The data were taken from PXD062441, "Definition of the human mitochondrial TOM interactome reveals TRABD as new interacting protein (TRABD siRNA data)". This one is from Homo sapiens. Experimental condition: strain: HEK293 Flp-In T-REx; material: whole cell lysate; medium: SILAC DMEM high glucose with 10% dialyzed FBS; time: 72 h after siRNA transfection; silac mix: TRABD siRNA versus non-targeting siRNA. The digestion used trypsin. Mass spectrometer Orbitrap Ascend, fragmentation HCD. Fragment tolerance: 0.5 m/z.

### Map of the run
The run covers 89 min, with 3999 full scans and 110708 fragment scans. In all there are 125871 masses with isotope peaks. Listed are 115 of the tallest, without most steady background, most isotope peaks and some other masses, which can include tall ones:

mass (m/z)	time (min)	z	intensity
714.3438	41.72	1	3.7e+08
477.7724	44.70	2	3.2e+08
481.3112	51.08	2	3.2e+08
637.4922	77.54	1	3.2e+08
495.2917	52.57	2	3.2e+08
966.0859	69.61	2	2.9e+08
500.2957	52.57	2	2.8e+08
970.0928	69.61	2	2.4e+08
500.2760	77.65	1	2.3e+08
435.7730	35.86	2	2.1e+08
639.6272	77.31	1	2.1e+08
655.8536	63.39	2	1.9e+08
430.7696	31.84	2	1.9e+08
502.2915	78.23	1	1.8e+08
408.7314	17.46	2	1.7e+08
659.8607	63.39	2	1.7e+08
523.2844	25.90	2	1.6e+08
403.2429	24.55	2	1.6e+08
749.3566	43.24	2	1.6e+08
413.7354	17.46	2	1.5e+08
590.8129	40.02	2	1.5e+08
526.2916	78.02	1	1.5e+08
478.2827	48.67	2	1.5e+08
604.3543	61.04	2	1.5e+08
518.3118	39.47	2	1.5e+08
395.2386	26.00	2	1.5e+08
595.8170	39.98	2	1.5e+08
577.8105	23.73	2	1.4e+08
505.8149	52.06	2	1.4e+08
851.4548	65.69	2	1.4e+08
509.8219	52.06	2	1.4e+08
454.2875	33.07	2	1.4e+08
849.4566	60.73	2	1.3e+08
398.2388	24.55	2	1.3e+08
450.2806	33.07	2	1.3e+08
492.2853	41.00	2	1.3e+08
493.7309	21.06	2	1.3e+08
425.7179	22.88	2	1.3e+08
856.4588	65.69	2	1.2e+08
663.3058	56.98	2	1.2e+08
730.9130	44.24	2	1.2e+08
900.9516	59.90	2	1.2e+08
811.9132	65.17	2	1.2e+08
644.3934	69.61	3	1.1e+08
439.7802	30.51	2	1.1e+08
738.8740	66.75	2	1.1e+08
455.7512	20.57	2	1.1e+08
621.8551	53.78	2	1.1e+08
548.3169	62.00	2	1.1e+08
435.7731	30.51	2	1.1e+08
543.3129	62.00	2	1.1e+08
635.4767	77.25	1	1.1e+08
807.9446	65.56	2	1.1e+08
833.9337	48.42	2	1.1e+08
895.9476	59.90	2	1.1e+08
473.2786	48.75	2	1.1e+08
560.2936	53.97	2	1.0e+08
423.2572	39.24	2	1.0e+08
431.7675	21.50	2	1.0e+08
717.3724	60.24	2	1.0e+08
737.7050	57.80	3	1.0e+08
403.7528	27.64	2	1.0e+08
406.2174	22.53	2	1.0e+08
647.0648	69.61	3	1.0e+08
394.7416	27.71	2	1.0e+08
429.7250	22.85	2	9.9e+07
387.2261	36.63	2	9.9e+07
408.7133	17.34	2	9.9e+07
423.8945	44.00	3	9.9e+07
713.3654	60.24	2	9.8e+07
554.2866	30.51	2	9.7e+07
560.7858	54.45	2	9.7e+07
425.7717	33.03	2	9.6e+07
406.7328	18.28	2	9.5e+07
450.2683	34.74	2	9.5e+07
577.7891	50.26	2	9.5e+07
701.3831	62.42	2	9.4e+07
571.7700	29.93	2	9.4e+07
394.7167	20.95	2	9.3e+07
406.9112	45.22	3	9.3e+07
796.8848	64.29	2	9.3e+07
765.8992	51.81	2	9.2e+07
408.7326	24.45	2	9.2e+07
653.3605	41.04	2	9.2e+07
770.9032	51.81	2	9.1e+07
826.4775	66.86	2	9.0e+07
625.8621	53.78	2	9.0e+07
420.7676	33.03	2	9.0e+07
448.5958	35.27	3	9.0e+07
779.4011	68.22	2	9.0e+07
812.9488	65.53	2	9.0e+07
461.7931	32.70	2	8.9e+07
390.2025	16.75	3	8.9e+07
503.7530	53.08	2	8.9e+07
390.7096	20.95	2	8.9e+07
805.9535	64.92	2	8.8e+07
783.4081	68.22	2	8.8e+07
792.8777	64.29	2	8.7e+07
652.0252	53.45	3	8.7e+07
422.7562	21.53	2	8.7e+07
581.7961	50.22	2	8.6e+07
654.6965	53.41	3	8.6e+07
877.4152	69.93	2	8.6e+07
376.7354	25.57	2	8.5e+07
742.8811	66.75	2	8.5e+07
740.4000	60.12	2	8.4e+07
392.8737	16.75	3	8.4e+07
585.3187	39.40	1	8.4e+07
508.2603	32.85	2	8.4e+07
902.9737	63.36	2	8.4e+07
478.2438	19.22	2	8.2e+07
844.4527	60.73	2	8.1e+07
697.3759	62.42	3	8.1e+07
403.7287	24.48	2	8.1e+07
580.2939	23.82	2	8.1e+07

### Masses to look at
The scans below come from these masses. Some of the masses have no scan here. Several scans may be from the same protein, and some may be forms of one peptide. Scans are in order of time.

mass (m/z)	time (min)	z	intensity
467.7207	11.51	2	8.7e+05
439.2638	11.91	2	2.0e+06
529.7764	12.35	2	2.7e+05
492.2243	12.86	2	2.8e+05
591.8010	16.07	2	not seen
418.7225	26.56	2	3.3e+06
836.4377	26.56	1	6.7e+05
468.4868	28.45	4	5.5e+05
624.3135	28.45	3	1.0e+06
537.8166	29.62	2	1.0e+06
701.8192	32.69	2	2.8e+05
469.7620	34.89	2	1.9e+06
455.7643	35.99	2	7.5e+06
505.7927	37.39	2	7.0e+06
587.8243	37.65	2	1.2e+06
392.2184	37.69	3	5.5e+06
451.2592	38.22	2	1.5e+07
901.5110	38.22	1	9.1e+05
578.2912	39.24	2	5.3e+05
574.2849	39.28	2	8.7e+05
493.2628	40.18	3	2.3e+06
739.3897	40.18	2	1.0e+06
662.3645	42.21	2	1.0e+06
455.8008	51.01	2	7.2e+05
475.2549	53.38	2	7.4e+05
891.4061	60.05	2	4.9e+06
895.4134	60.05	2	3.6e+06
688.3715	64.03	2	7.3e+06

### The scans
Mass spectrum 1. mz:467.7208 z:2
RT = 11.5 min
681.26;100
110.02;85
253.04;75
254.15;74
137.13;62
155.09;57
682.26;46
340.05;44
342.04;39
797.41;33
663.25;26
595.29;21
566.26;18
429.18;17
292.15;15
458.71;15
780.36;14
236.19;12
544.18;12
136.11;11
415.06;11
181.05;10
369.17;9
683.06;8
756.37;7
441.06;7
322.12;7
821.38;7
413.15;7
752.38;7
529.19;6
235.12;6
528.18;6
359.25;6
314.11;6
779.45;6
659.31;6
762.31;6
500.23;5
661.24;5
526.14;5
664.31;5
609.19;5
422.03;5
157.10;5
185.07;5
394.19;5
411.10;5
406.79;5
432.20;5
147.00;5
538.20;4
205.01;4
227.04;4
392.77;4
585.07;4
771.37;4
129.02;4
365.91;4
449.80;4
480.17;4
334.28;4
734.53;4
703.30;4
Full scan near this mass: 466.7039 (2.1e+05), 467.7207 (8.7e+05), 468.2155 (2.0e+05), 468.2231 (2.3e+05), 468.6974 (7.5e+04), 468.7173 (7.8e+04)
Fragment annotation: 155.09 [y1]; 369.17 [y3]; 595.29 [y5]; 342.04 [y6^2]; 797.41 [y7]; 253.04 [b2]; 340.05 [b3]; 566.26 [b5]; 681.26 [b6]; 137.13 [y1-H2O]; 236.19 [y2-H2O]; 480.17 [y4-H2O]; 235.12 [b2-H2O]; 322.12 [b3-H2O]; 663.25 [b6-H2O]; 762.31 [b7-H2O]; 538.20 [a5]; 780.36 [b7 or y7-NH3]; 458.71 [precursor-H2O^2]
Sequence: HDSPEDVK(+8)
Confidence: 99%

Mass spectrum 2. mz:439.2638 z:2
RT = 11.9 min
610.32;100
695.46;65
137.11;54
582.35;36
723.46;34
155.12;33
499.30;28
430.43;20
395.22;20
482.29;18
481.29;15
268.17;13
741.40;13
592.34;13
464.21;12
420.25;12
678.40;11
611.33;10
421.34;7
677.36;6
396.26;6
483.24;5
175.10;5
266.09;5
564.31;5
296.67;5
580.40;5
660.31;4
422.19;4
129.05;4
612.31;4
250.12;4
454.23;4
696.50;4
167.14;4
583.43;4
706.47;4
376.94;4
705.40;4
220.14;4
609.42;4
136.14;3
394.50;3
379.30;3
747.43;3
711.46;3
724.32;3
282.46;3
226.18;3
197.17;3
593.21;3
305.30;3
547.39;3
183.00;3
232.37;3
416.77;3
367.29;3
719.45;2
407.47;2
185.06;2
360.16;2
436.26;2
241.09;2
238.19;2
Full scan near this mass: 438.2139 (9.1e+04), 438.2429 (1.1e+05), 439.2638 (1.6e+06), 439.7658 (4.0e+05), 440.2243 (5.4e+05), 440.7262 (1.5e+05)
Fragment annotation: 155.12 [y1]; 268.17 [y2]; 396.26 [y3]; 711.46 [y6]; 266.09 [b2]; 395.22 [b3]; 482.29 [b4]; 610.32 [b5]; 723.46 [b6]; 137.11 [y1-H2O]; 464.21 [b4-H2O]; 592.34 [b5-H2O]; 705.40 [b6-H2O]; 238.19 [a2]; 367.29 [a3]; 454.23 [a4]; 430.43 [precursor-H2O^2]; 611.33 [b5 M+1]; 724.32 [b6 M+1]
Sequence: R(+10)VESQLK(+8)
Confidence: 99%

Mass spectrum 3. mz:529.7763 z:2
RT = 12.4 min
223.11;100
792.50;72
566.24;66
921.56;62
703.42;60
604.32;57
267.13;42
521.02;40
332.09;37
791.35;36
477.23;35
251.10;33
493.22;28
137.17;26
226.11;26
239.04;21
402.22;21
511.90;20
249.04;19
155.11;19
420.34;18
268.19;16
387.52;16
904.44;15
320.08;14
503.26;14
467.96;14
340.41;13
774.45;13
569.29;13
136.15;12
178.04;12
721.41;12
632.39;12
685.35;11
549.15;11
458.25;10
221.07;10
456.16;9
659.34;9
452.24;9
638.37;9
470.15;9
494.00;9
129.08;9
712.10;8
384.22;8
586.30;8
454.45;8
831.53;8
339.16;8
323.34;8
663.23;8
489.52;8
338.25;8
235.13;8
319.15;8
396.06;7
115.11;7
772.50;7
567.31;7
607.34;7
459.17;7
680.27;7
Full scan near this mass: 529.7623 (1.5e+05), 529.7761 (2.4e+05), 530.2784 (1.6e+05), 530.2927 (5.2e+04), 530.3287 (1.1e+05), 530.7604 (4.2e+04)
Fragment annotation: 155.11 [y1]; 268.19 [y2]; 493.22 [y4]; 607.34 [y5]; 721.41 [y6]; 792.50 [y7]; 921.56 [y8]; 267.13 [b2]; 338.25 [b3]; 452.24 [b4]; 566.24 [b5]; 663.23 [b6]; 332.09 [b6^2]; 791.35 [b7]; 904.44 [b8]; 137.17 [y1-H2O]; 249.04 [b2-H2O]; 320.08 [b3-H2O]; 549.15 [b5-NH3]; 239.04 [a2]; 521.02 [precursor-H2O^2]; 567.31 [b5 M+1]
Sequence: HEANNPQLK(+8)
Confidence: 99%

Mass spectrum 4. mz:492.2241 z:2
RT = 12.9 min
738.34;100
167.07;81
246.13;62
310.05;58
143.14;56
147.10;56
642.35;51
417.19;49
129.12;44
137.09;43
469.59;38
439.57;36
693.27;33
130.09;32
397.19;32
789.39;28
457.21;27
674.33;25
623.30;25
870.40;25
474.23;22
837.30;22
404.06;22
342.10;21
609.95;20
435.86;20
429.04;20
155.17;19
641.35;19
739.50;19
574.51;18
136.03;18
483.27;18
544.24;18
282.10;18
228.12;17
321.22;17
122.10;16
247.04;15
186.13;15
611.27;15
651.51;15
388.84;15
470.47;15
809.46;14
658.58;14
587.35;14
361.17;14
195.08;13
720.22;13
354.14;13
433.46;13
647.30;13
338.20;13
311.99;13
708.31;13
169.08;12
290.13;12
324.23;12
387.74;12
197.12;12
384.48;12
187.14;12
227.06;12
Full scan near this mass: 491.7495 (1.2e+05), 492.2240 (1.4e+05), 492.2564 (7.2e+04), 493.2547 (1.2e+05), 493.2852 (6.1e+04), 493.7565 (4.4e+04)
Fragment annotation: 147.10 [y1]; 246.13 [y2]; 361.17 [y3]; 587.35 [y5]; 674.33 [y6]; 789.39 [y7]; 310.05 [b2]; 397.19 [b3]; 623.30 [b5]; 738.34 [b6]; 837.30 [b7]; 129.12 [y1-H2O]; 228.12 [y2-H2O]; 720.22 [b6-H2O]; 167.07 [a1]; 282.10 [a2]; 483.27 [precursor-H2O^2]; 739.50 [b6 M+1]
Sequence: H(cam)DSPEDVK
Confidence: 55%
Not ruled out: (cam)-HDSPEDVK, 30%
The site of the modification is ambiguous.

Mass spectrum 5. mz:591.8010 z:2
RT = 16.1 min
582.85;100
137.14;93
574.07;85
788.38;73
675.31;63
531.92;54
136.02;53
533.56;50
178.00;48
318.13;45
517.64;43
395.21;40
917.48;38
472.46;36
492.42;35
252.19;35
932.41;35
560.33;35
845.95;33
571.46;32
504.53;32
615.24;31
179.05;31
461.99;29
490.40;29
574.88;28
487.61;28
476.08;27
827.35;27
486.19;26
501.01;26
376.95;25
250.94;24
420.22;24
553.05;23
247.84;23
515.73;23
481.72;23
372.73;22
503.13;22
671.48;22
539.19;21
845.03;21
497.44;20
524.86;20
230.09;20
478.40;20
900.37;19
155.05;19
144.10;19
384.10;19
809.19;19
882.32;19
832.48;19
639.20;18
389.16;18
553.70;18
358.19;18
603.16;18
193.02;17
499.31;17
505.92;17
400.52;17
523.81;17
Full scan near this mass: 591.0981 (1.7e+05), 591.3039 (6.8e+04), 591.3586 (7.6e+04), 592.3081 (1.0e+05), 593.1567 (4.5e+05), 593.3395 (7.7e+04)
Fragment annotation: 155.05 [y1]; 318.13 [y2]; 389.16 [y3]; 675.31 [y6]; 788.38 [y7]; 917.48 [y8]; 395.21 [b3]; 137.14 [y1-H2O]; 900.37 [y8-NH3]; 582.85 [precursor-H2O^2]; 136.02 [imm. Y]
Sequence: EK(+8)ELGNDAYK(+8)
Confidence: 99%

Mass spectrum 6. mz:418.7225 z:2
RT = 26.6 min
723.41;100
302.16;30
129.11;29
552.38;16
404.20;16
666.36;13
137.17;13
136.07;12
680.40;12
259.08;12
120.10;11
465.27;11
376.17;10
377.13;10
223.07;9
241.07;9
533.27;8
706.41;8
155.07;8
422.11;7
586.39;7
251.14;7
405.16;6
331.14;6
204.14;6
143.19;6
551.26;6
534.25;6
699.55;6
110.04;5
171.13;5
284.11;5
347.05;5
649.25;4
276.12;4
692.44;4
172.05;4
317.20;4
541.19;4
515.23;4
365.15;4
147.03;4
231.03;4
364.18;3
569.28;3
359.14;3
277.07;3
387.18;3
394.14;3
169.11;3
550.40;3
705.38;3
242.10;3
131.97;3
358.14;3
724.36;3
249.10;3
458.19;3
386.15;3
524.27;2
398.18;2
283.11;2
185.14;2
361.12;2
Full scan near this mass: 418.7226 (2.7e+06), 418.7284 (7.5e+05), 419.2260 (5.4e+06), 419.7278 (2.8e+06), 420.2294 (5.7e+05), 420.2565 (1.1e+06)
Fragment annotation: 155.07 [y1]; 302.16 [y2]; 465.27 [y3]; 552.38 [y4]; 666.36 [y5]; 723.41 [y6]; 171.13 [b2]; 137.17 [y1-H2O]; 705.38 [y6-H2O]; 706.41 [y6-NH3]; 143.19 [a2]; 120.10 [imm. F]; 136.07 [imm. Y]; 724.36 [y6 M+1]
Sequence: IGNSYFK(+8)
Confidence: 99%

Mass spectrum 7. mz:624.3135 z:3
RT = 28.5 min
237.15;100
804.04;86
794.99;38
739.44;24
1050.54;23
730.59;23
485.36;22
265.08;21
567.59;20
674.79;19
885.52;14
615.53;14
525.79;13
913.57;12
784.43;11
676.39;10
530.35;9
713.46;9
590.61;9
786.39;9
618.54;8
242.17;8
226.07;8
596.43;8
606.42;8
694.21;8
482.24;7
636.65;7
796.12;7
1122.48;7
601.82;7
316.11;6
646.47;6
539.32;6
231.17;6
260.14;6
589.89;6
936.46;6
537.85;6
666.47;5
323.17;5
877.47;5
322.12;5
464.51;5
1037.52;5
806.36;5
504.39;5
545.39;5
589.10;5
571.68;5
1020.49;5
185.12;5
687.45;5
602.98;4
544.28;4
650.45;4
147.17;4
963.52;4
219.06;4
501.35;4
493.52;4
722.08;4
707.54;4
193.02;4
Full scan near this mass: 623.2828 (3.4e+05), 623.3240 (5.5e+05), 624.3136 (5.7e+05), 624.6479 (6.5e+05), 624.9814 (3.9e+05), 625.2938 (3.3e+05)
Fragment annotation: 147.17 [y1]; 260.14 [y2]; 485.36 [y4]; 713.46 [y6]; 784.43 [y7]; 913.57 [y8]; 1050.54 [y9]; 525.79 [y9^2]; 589.89 [y10^2]; 646.47 [y11^2]; 674.79 [y12^2]; 739.44 [y13^2]; 804.04 [y14^2]; 885.52 [y15^2]; 265.08 [b2]; 544.28 [b9^2]; 806.36 [b14^2]; 242.17 [y2-H2O]; 730.59 [y13-H2O^2]; 794.99 [y14-H2O^2]; 237.15 [a2]; 618.54 [precursor-H2O^3]
Sequence: TYEEGLKHEANNPQLK
Confidence: 99%

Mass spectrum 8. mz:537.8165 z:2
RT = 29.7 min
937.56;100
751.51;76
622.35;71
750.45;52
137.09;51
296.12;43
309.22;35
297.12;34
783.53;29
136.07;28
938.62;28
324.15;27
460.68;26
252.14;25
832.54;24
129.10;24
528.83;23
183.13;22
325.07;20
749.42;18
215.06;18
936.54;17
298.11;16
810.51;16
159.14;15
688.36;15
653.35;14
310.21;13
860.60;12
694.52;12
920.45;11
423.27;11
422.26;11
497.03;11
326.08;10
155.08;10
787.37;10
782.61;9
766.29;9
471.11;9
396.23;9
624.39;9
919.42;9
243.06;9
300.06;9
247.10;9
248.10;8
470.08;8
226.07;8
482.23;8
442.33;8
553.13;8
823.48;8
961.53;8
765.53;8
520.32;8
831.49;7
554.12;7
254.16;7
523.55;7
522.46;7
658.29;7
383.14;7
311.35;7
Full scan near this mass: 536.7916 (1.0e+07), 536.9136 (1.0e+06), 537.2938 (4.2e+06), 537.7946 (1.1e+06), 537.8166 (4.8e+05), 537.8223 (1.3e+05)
Fragment annotation: 155.08 [y1]; 254.16 [y2]; 383.14 [y3]; 624.39 [y5]; 810.51 [y6]; 920.45 [b7]; 137.09 [y1-H2O]; 247.10 [b2-H2O]; 423.27 [a3]; 528.83 [precursor-H2O^2]; 159.14 [imm. W]
Sequence: K(+8)QWLQEVK(+8)
Confidence: 80%
Not ruled out: another sequence or form, 20%

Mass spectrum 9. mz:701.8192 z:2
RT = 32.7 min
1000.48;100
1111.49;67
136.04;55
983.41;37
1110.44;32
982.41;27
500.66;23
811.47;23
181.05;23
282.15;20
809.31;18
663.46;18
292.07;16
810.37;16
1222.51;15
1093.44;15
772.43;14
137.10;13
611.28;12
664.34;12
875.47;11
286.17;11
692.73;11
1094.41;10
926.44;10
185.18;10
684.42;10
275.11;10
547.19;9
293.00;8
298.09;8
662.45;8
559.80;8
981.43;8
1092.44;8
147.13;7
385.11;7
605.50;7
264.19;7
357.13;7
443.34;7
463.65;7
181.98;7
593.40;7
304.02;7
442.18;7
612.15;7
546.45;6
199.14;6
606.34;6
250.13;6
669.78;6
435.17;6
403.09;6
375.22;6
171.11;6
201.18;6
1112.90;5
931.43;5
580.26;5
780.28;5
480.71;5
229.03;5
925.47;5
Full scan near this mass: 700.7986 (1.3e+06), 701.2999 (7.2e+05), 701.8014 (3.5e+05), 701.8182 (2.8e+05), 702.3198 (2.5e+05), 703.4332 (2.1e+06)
Fragment annotation: 185.18 [y1]; 298.09 [y2]; 772.43 [y6]; 1000.48 [y8]; 304.02 [b3]; 403.09 [b4]; 982.41 [y8-H2O]; 983.41 [y8-NH3]; 199.14 [b2-H2O]; 286.17 [b3-H2O]; 385.11 [b4-H2O]; 375.22 [a4]; 692.73 [precursor-H2O^2]
Sequence: ESSVPMC(cam)QGELR(+10)
Confidence: 99%

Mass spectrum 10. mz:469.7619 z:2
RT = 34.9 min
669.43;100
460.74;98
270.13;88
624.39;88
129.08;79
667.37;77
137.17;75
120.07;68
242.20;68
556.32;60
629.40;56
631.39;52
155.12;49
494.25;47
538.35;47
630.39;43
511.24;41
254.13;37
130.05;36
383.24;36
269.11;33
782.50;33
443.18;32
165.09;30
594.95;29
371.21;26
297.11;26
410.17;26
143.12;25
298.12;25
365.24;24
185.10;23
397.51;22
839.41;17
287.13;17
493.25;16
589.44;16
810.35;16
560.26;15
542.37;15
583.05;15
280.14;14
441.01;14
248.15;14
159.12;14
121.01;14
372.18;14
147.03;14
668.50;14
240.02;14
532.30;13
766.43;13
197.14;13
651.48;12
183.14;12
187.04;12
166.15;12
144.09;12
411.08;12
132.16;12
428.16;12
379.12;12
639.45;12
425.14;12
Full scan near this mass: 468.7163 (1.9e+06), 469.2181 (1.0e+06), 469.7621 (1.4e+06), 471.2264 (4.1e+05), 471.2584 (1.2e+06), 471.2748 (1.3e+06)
Fragment annotation: 155.12 [y1]; 254.13 [y2]; 383.24 [y3]; 511.24 [y4]; 624.39 [y5]; 810.35 [y6]; 428.16 [b3]; 556.32 [b4]; 137.17 [y1-H2O]; 365.24 [y3-H2O]; 493.25 [y4-H2O]; 297.11 [b2-H2O]; 410.17 [b3-H2O]; 766.43 [b6-H2O]; 287.13 [a2]; 460.74 [precursor-H2O^2]; 159.12 [imm. W]
Sequence: QWLQEVK(+8)
Confidence: 99%

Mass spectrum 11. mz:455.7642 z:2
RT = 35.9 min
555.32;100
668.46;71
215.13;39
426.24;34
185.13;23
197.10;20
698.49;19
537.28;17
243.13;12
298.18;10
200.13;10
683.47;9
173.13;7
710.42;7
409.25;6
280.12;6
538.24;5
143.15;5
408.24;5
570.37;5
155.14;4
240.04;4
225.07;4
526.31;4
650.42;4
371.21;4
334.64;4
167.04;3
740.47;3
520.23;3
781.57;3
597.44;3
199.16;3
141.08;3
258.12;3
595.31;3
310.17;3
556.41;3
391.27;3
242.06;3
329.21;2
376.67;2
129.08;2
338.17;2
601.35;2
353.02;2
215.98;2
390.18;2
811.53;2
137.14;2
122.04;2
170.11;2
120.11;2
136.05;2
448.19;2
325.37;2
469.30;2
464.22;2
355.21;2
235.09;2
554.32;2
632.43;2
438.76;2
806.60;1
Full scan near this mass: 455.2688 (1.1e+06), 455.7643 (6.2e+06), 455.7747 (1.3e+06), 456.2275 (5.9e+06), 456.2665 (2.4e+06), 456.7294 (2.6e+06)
Fragment annotation: 185.13 [y1]; 298.18 [y2]; 426.24 [y3]; 555.32 [y4]; 668.46 [y5]; 781.57 [y6]; 391.27 [y6^2]; 243.13 [b2]; 167.04 [y1-H2O]; 280.12 [y2-H2O]; 408.24 [y3-H2O]; 409.25 [y3-NH3]; 537.28 [y4-H2O]; 650.42 [y5-H2O]; 225.07 [b2-H2O]; 338.17 [b3-H2O]; 595.31 [b5-H2O]; 215.13 [a2]; 698.49 [a6]; 556.41 [y4 M+1]
Sequence: ELIEQLR(+10)
Confidence: 99%

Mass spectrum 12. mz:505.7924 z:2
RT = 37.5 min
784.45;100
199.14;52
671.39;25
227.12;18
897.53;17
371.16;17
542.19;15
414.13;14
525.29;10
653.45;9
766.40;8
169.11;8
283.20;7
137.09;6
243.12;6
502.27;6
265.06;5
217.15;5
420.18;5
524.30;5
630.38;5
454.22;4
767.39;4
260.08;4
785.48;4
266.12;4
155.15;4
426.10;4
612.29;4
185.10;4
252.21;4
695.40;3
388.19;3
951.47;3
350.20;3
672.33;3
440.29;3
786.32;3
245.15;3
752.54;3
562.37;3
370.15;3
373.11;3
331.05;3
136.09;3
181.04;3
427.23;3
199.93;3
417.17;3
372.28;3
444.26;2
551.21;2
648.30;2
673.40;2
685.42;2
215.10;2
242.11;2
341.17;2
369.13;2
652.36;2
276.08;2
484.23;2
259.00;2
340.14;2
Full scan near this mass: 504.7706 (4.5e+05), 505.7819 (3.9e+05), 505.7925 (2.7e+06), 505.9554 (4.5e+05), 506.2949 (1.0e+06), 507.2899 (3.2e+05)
Fragment annotation: 155.15 [y1]; 283.20 [y2]; 414.13 [y3]; 542.19 [y4]; 671.39 [y5]; 784.45 [y6]; 897.53 [y7]; 227.12 [b2]; 137.09 [y1-H2O]; 524.30 [y4-H2O]; 525.29 [y4-NH3]; 766.40 [y6-H2O]; 199.14 [a2]; 672.33 [y5 M+1]; 785.48 [y6 M+1]
Sequence: LILEQMQK(+8)
Confidence: 99%

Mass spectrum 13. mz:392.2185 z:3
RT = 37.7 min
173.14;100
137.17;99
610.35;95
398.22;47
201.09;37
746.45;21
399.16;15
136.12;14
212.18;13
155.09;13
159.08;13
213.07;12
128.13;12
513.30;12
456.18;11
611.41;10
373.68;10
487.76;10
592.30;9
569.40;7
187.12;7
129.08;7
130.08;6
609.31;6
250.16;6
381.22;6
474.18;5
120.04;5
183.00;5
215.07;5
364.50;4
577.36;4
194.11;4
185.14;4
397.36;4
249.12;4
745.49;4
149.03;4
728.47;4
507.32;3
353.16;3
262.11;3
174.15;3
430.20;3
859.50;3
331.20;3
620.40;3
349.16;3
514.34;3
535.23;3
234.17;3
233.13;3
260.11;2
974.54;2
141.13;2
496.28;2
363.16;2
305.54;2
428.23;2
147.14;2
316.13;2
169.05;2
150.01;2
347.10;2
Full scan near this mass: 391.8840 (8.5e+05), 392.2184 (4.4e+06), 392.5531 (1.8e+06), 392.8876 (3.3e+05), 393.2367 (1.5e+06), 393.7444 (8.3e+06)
Fragment annotation: 155.09 [y1]; 212.18 [y2]; 398.22 [y3]; 513.30 [y4]; 610.35 [y5]; 746.45 [y6]; 373.68 [y6^2]; 859.50 [y7]; 974.54 [y8]; 487.76 [y8^2]; 201.09 [b2]; 316.13 [b3]; 137.17 [y1-H2O]; 496.28 [y4-NH3]; 592.30 [y5-H2O]; 728.47 [y6-H2O]; 173.14 [a2]; 159.08 [imm. W]; 399.16 [y3 M+1]; 514.34 [y4 M+1]; 611.41 [y5 M+1]
Sequence: TVDLK(+8)PDWGK(+8)
Confidence: 99%

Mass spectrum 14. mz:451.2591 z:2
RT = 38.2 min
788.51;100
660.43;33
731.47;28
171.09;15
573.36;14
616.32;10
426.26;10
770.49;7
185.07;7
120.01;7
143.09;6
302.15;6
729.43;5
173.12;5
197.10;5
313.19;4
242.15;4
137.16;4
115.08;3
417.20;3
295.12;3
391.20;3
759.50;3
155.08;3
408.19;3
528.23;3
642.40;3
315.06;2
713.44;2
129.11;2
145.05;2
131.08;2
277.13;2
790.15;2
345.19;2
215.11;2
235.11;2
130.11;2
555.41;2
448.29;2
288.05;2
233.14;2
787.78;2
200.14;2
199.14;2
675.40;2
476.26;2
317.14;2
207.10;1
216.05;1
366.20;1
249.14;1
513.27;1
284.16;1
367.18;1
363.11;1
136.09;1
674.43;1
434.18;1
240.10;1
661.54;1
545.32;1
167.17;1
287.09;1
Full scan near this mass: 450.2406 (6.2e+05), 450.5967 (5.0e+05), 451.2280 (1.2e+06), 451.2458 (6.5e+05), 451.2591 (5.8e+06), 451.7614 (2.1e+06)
Fragment annotation: 185.07 [y1]; 313.19 [y2]; 426.26 [y3]; 573.36 [y4]; 660.43 [y5]; 731.47 [y6]; 788.51 [y7]; 171.09 [b2]; 242.15 [b3]; 295.12 [y2-H2O]; 408.19 [y3-H2O]; 642.40 [y5-H2O]; 713.44 [y6-H2O]; 770.49 [y7-H2O]; 143.09 [a2]; 120.01 [imm. F]; 661.54 [y5 M+1]
Sequence: IGASFLQR(+10)
Confidence: 99%

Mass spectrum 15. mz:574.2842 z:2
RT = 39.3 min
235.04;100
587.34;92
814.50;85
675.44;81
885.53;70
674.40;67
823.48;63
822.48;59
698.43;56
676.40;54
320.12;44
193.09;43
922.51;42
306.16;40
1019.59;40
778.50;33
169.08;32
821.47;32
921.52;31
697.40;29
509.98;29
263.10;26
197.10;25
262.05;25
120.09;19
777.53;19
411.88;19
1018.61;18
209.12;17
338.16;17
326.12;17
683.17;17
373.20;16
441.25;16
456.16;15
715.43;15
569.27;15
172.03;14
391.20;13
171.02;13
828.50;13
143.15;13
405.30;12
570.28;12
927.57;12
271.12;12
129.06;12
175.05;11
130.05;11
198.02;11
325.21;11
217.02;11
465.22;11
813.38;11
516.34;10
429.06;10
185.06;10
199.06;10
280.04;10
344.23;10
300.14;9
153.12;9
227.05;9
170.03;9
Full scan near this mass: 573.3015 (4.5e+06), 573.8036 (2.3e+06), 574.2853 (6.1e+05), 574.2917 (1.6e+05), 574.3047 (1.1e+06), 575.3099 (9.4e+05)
Fragment annotation: 262.05 [y2]; 391.20 [y3]; 587.34 [y5]; 715.43 [y6]; 828.50 [y7]; 885.53 [y8]; 263.10 [b2]; 320.12 [b3]; 129.06 [y1-H2O]; 373.20 [y3-H2O]; 569.27 [y5-H2O]; 235.04 [a2]; 405.30 [a4]; 120.09 [imm. F]
Sequence: DFGIQPVEDK
Confidence: 99%

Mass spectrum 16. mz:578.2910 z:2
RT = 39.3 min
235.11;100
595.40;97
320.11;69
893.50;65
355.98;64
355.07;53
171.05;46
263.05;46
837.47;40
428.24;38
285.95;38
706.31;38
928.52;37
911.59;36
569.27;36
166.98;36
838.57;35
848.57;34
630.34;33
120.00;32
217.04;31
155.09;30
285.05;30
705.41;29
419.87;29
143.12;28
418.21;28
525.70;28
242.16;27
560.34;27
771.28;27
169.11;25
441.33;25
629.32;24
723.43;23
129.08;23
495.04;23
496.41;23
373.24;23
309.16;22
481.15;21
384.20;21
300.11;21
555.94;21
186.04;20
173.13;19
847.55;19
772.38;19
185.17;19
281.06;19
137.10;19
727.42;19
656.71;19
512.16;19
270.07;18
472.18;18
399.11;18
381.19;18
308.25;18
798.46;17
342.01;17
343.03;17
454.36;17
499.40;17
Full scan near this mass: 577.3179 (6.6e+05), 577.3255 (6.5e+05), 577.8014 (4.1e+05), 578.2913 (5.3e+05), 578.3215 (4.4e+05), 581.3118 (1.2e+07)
Relative to scan 15, the neutral mass is about 8.01 Da heavier. Recurring here: scan 15's b2 and b3. Moved by the same mass: that scan's y2 to 270.07, y3 to 399.11, y5 to 595.40, y6 to 723.43, y8 to 893.50.
Fragment annotation: 155.09 [y1]; 270.07 [y2]; 399.11 [y3]; 595.40 [y5]; 723.43 [y6]; 893.50 [y8]; 263.05 [b2]; 320.11 [b3]; 137.10 [y1-H2O]; 381.19 [y3-H2O]; 705.41 [y6-H2O]; 235.11 [a2]; 569.27 [precursor-H2O^2]; 120.00 [imm. F]
Sequence: DFGIQPVEDK(+8)
Confidence: 99%

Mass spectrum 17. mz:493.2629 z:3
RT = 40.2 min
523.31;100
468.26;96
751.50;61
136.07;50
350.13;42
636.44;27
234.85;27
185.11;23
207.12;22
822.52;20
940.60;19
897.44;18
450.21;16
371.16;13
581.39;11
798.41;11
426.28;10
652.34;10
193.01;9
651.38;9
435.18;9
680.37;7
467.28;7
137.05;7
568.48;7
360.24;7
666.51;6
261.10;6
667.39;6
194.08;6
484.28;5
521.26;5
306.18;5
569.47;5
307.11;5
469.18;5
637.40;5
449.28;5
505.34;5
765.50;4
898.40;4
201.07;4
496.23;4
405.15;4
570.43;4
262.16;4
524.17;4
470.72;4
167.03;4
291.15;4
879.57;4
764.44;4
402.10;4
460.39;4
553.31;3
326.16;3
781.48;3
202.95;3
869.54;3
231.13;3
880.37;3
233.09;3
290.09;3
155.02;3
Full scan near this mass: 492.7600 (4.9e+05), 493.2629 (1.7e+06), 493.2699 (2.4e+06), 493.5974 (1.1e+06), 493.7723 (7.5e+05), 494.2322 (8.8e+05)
Fragment annotation: 185.11 [y1]; 371.16 [y3]; 468.26 [y4]; 234.85 [y4^2]; 581.39 [y5]; 291.15 [y5^2]; 680.37 [y6]; 940.60 [y8]; 231.13 [b2]; 402.10 [b4]; 798.41 [b7]; 897.44 [b8]; 450.21 [y4-H2O]; 136.07 [imm. Y]; 469.18 [y4 M+1]; 898.40 [b8 M+1]
Sequence: DDNGK(+8)PYVLPSVR(+10)
Confidence: 99%

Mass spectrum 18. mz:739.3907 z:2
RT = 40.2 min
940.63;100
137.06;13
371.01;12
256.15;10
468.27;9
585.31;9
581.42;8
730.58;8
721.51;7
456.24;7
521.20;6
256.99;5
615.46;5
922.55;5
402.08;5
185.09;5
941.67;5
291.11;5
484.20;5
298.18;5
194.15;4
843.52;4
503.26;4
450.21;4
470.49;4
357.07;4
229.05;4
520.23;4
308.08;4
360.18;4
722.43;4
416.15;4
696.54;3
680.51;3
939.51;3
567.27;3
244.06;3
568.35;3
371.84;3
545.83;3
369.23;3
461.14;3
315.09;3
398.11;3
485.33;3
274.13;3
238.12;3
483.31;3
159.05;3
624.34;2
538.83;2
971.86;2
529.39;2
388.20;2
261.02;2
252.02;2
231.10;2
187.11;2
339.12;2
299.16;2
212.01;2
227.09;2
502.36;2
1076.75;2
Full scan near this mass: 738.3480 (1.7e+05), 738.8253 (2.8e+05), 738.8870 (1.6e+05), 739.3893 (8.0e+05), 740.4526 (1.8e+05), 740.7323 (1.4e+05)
The same neutral mass as scan 17, at another charge and at about the same time. Shared peaks include scan 17's b2, b4, y1, y4, y5, y6 and y8.
Fragment annotation: 185.09 [y1]; 468.27 [y4]; 581.42 [y5]; 680.51 [y6]; 843.52 [y7]; 940.63 [y8]; 1076.75 [y9]; 538.83 [y9^2]; 624.34 [y11^2]; 231.10 [b2]; 402.08 [b4]; 450.21 [y4-H2O]; 922.55 [y8-H2O]; 520.23 [b5-H2O]; 521.20 [b5-NH3]; 941.67 [y8 M+1]
Sequence: DDNGK(+8)PYVLPSVR(+10)
Confidence: 99%

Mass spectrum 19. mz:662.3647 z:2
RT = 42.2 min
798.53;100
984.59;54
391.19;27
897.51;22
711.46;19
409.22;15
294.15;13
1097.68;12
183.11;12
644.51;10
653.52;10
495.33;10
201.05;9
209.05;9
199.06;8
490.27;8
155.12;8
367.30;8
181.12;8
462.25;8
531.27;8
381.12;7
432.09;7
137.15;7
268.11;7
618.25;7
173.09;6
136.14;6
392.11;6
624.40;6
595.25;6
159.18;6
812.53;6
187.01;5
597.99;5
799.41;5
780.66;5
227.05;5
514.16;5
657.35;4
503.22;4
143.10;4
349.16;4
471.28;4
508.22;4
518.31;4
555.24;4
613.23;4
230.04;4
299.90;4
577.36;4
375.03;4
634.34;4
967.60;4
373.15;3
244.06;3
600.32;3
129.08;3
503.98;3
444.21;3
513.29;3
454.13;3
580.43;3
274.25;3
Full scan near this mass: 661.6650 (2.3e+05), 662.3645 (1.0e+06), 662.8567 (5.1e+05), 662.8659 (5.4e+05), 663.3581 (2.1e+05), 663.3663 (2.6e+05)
Fragment annotation: 155.12 [y1]; 268.11 [y2]; 367.30 [y3]; 495.33 [y4]; 624.40 [y5]; 711.46 [y6]; 798.53 [y7]; 897.51 [y8]; 984.59 [y9]; 1097.68 [y10]; 597.99 [y11^2]; 227.05 [b2]; 613.23 [b6]; 137.15 [y1-H2O]; 967.60 [y9-NH3]; 209.05 [b2-H2O]; 409.22 [b4-H2O]; 508.22 [b5-H2O]; 595.25 [b6-H2O]; 199.06 [a2]; 653.52 [precursor-H2O^2]; 799.41 [y7 M+1]
Sequence: EPISVSSEQVLK(+8)
Confidence: 99%

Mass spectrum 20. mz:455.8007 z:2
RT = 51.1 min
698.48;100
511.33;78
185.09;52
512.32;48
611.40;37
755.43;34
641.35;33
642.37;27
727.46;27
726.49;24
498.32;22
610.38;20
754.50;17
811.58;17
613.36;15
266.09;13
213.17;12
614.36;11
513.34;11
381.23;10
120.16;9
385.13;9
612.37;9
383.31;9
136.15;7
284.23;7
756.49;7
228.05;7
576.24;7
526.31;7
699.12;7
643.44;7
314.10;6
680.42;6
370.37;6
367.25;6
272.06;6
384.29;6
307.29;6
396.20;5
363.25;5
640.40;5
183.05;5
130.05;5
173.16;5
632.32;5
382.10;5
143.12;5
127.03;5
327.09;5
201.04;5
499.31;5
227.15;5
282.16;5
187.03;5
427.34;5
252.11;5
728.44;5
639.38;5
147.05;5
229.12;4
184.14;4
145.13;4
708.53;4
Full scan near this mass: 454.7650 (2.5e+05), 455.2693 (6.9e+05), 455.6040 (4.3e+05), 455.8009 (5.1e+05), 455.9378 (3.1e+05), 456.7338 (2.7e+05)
Fragment annotation: 185.09 [y1]; 385.13 [y3]; 498.32 [y4]; 611.40 [y5]; 698.48 [y6]; 811.58 [y7]; 213.17 [b2]; 526.31 [b5]; 639.38 [b6]; 726.49 [b7]; 367.25 [y3-H2O]; 680.42 [y6-H2O]; 282.16 [b3-H2O]; 708.53 [b7-H2O]; 499.31 [y4 M+1]; 612.37 [y5 M+1]
Sequence: VLSILISR(+10)
Confidence: 99%

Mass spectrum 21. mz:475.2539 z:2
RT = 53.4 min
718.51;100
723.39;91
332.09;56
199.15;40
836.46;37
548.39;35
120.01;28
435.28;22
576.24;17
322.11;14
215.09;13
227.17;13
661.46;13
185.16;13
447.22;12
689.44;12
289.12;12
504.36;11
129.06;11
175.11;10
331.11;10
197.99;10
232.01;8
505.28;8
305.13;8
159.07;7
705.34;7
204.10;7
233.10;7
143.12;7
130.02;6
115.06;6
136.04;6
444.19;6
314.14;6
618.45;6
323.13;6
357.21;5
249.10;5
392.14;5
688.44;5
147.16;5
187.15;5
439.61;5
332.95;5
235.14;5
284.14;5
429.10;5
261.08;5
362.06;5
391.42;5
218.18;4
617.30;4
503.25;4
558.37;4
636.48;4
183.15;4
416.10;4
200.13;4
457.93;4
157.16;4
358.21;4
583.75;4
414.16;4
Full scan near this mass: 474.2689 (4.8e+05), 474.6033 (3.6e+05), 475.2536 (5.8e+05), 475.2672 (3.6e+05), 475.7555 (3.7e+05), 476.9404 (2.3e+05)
Fragment annotation: 185.16 [y1]; 332.09 [y2]; 447.22 [y3]; 576.24 [y4]; 289.12 [y4^2]; 723.39 [y5]; 836.46 [y6]; 227.17 [b2]; 503.25 [b4]; 618.45 [b5]; 314.14 [y2-H2O]; 705.34 [y5-H2O]; 199.15 [a2]; 120.01 [imm. F]
Sequence: ILFEDFR(+10)
Confidence: 99%

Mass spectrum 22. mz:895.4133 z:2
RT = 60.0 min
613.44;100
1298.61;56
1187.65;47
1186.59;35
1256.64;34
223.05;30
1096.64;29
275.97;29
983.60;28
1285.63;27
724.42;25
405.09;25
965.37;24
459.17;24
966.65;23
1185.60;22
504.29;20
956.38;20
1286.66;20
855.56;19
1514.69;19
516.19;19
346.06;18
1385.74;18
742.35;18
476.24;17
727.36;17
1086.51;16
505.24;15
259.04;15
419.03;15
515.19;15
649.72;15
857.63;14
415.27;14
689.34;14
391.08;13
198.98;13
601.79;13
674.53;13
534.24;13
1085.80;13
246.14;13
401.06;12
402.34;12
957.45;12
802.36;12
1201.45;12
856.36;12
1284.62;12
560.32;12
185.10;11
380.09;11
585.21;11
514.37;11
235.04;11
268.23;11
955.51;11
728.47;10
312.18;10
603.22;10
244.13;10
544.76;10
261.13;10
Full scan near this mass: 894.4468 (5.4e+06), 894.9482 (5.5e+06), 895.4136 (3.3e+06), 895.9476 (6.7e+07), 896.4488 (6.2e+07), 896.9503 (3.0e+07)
Fragment annotation: 268.23 [y2]; 415.27 [y3]; 613.44 [y5]; 742.35 [y6]; 855.56 [y7]; 983.60 [y8]; 1096.64 [y9]; 1256.64 [y10]; 1385.74 [y11]; 1514.69 [y12]; 275.97 [b2]; 405.09 [b3]; 534.24 [b4]; 724.42 [y6-H2O]; 516.19 [y4 or b4-H2O]
Sequence: DC(cam)EEC(cam)IQLEPTFIK(+8)
Confidence: 99%

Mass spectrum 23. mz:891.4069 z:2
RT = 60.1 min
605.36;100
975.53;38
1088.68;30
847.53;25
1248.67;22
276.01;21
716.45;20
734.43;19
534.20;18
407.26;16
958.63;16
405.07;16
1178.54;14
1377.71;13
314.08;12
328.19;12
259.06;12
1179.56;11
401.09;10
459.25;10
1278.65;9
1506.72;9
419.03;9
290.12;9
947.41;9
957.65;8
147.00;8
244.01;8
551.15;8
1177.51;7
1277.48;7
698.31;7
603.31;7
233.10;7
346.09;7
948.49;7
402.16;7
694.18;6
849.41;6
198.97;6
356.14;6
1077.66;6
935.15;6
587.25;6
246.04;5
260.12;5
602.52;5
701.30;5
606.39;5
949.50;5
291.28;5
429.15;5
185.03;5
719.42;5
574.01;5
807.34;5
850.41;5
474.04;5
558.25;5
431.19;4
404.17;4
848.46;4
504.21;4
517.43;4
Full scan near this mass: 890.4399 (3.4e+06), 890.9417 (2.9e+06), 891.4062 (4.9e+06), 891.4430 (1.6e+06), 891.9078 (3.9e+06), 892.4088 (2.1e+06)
Compared with scan 22, this peptide measures about 8.01 Da lighter. Shared peaks include that scan's b2, b3 and b4. Moved by the same mass: that scan's y3 to 407.26, y5 to 605.36, y6 to 734.43, y7 to 847.53, y8 to 975.53.
Fragment annotation: 147.00 [y1]; 407.26 [y3]; 605.36 [y5]; 734.43 [y6]; 847.53 [y7]; 975.53 [y8]; 1088.68 [y9]; 1248.67 [y10]; 1377.71 [y11]; 1506.72 [y12]; 276.01 [b2]; 405.07 [b3]; 534.20 [b4]; 694.18 [b5]; 807.34 [b6]; 1177.51 [b9]; 716.45 [y6-H2O]; 259.06 [b2-NH3]; 606.39 [y5 M+1]; 848.46 [y7 M+1]
Sequence: DC(cam)EEC(cam)IQLEPTFIK
Confidence: 99%

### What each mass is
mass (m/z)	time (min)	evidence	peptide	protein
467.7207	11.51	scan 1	HDSPEDVK(+8)	STIP1
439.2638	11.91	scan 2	R(+10)VESQLK(+8)	GOT2
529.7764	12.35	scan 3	HEANNPQLK(+8)	STIP1
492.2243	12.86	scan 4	H(cam)DSPEDVK (site uncertain)	STIP1
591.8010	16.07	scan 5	EK(+8)ELGNDAYK(+8)	STIP1
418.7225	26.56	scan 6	IGNSYFK(+8)	STIP1
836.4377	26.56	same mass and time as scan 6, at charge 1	IGNSYFK(+8)	STIP1
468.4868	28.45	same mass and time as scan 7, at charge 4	TYEEGLKHEANNPQLK	STIP1
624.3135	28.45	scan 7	TYEEGLKHEANNPQLK	STIP1
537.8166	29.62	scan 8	K(+8)QWLQEVK(+8) (uncertain)	GOT2, if the peptide is right
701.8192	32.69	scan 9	ESSVPMC(cam)QGELR(+10)	OGFOD1
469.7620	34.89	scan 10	QWLQEVK(+8)	GOT2
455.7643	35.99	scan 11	ELIEQLR(+10)	STIP1 (or a close relative)
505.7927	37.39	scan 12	LILEQMQK(+8)	STIP1
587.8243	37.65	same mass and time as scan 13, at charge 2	TVDLK(+8)PDWGK(+8)	STIP1
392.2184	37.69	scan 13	TVDLK(+8)PDWGK(+8)	STIP1
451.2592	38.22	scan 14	IGASFLQR(+10)	GOT2
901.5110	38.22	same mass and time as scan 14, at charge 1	IGASFLQR(+10)	GOT2
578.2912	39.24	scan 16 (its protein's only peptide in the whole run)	DFGIQPVEDK(+8)	ATXN7L3B (rests on one peptide)
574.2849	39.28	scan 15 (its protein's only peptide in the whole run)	DFGIQPVEDK	ATXN7L3B (rests on one peptide)
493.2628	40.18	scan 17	DDNGK(+8)PYVLPSVR(+10)	GOT2
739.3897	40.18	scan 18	DDNGK(+8)PYVLPSVR(+10)	GOT2
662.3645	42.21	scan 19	EPISVSSEQVLK(+8)	CA2
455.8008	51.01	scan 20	VLSILISR(+10)	PPP6R3
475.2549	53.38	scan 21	ILFEDFR(+10)	OGFOD1
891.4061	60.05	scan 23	DC(cam)EEC(cam)IQLEPTFIK	STIP1
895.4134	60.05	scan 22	DC(cam)EEC(cam)IQLEPTFIK(+8)	STIP1
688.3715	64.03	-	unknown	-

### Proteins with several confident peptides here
- Scans 1, 3, 4, 5, 6, 7, 11, 12, 13, 22 and 23: 9 peptides of Stress-induced-phosphoprotein 1 (STIP1, P31948). These scans cover residues 64-73, 94-109, 154-160, 228-237, 306-312, 416-429, 479-486 and 506-513 of its 543 residues. 1 of the peptides could also come from a close relative.
- Scans 2, 10, 14, 17 and 18: 4 peptides of Aspartate aminotransferase, mitochondrial (GOT2, P00505). These scans cover residues 69-81, 140-147, 303-309 and 339-345 of its 430 residues. Scan 8 may belong here too.
- Scans 9 and 21: 2 peptides of Prolyl 3-hydroxylase OGFOD1 (OGFOD1, Q8N543). These scans cover residues 118-124 and 429-440 of its 542 residues.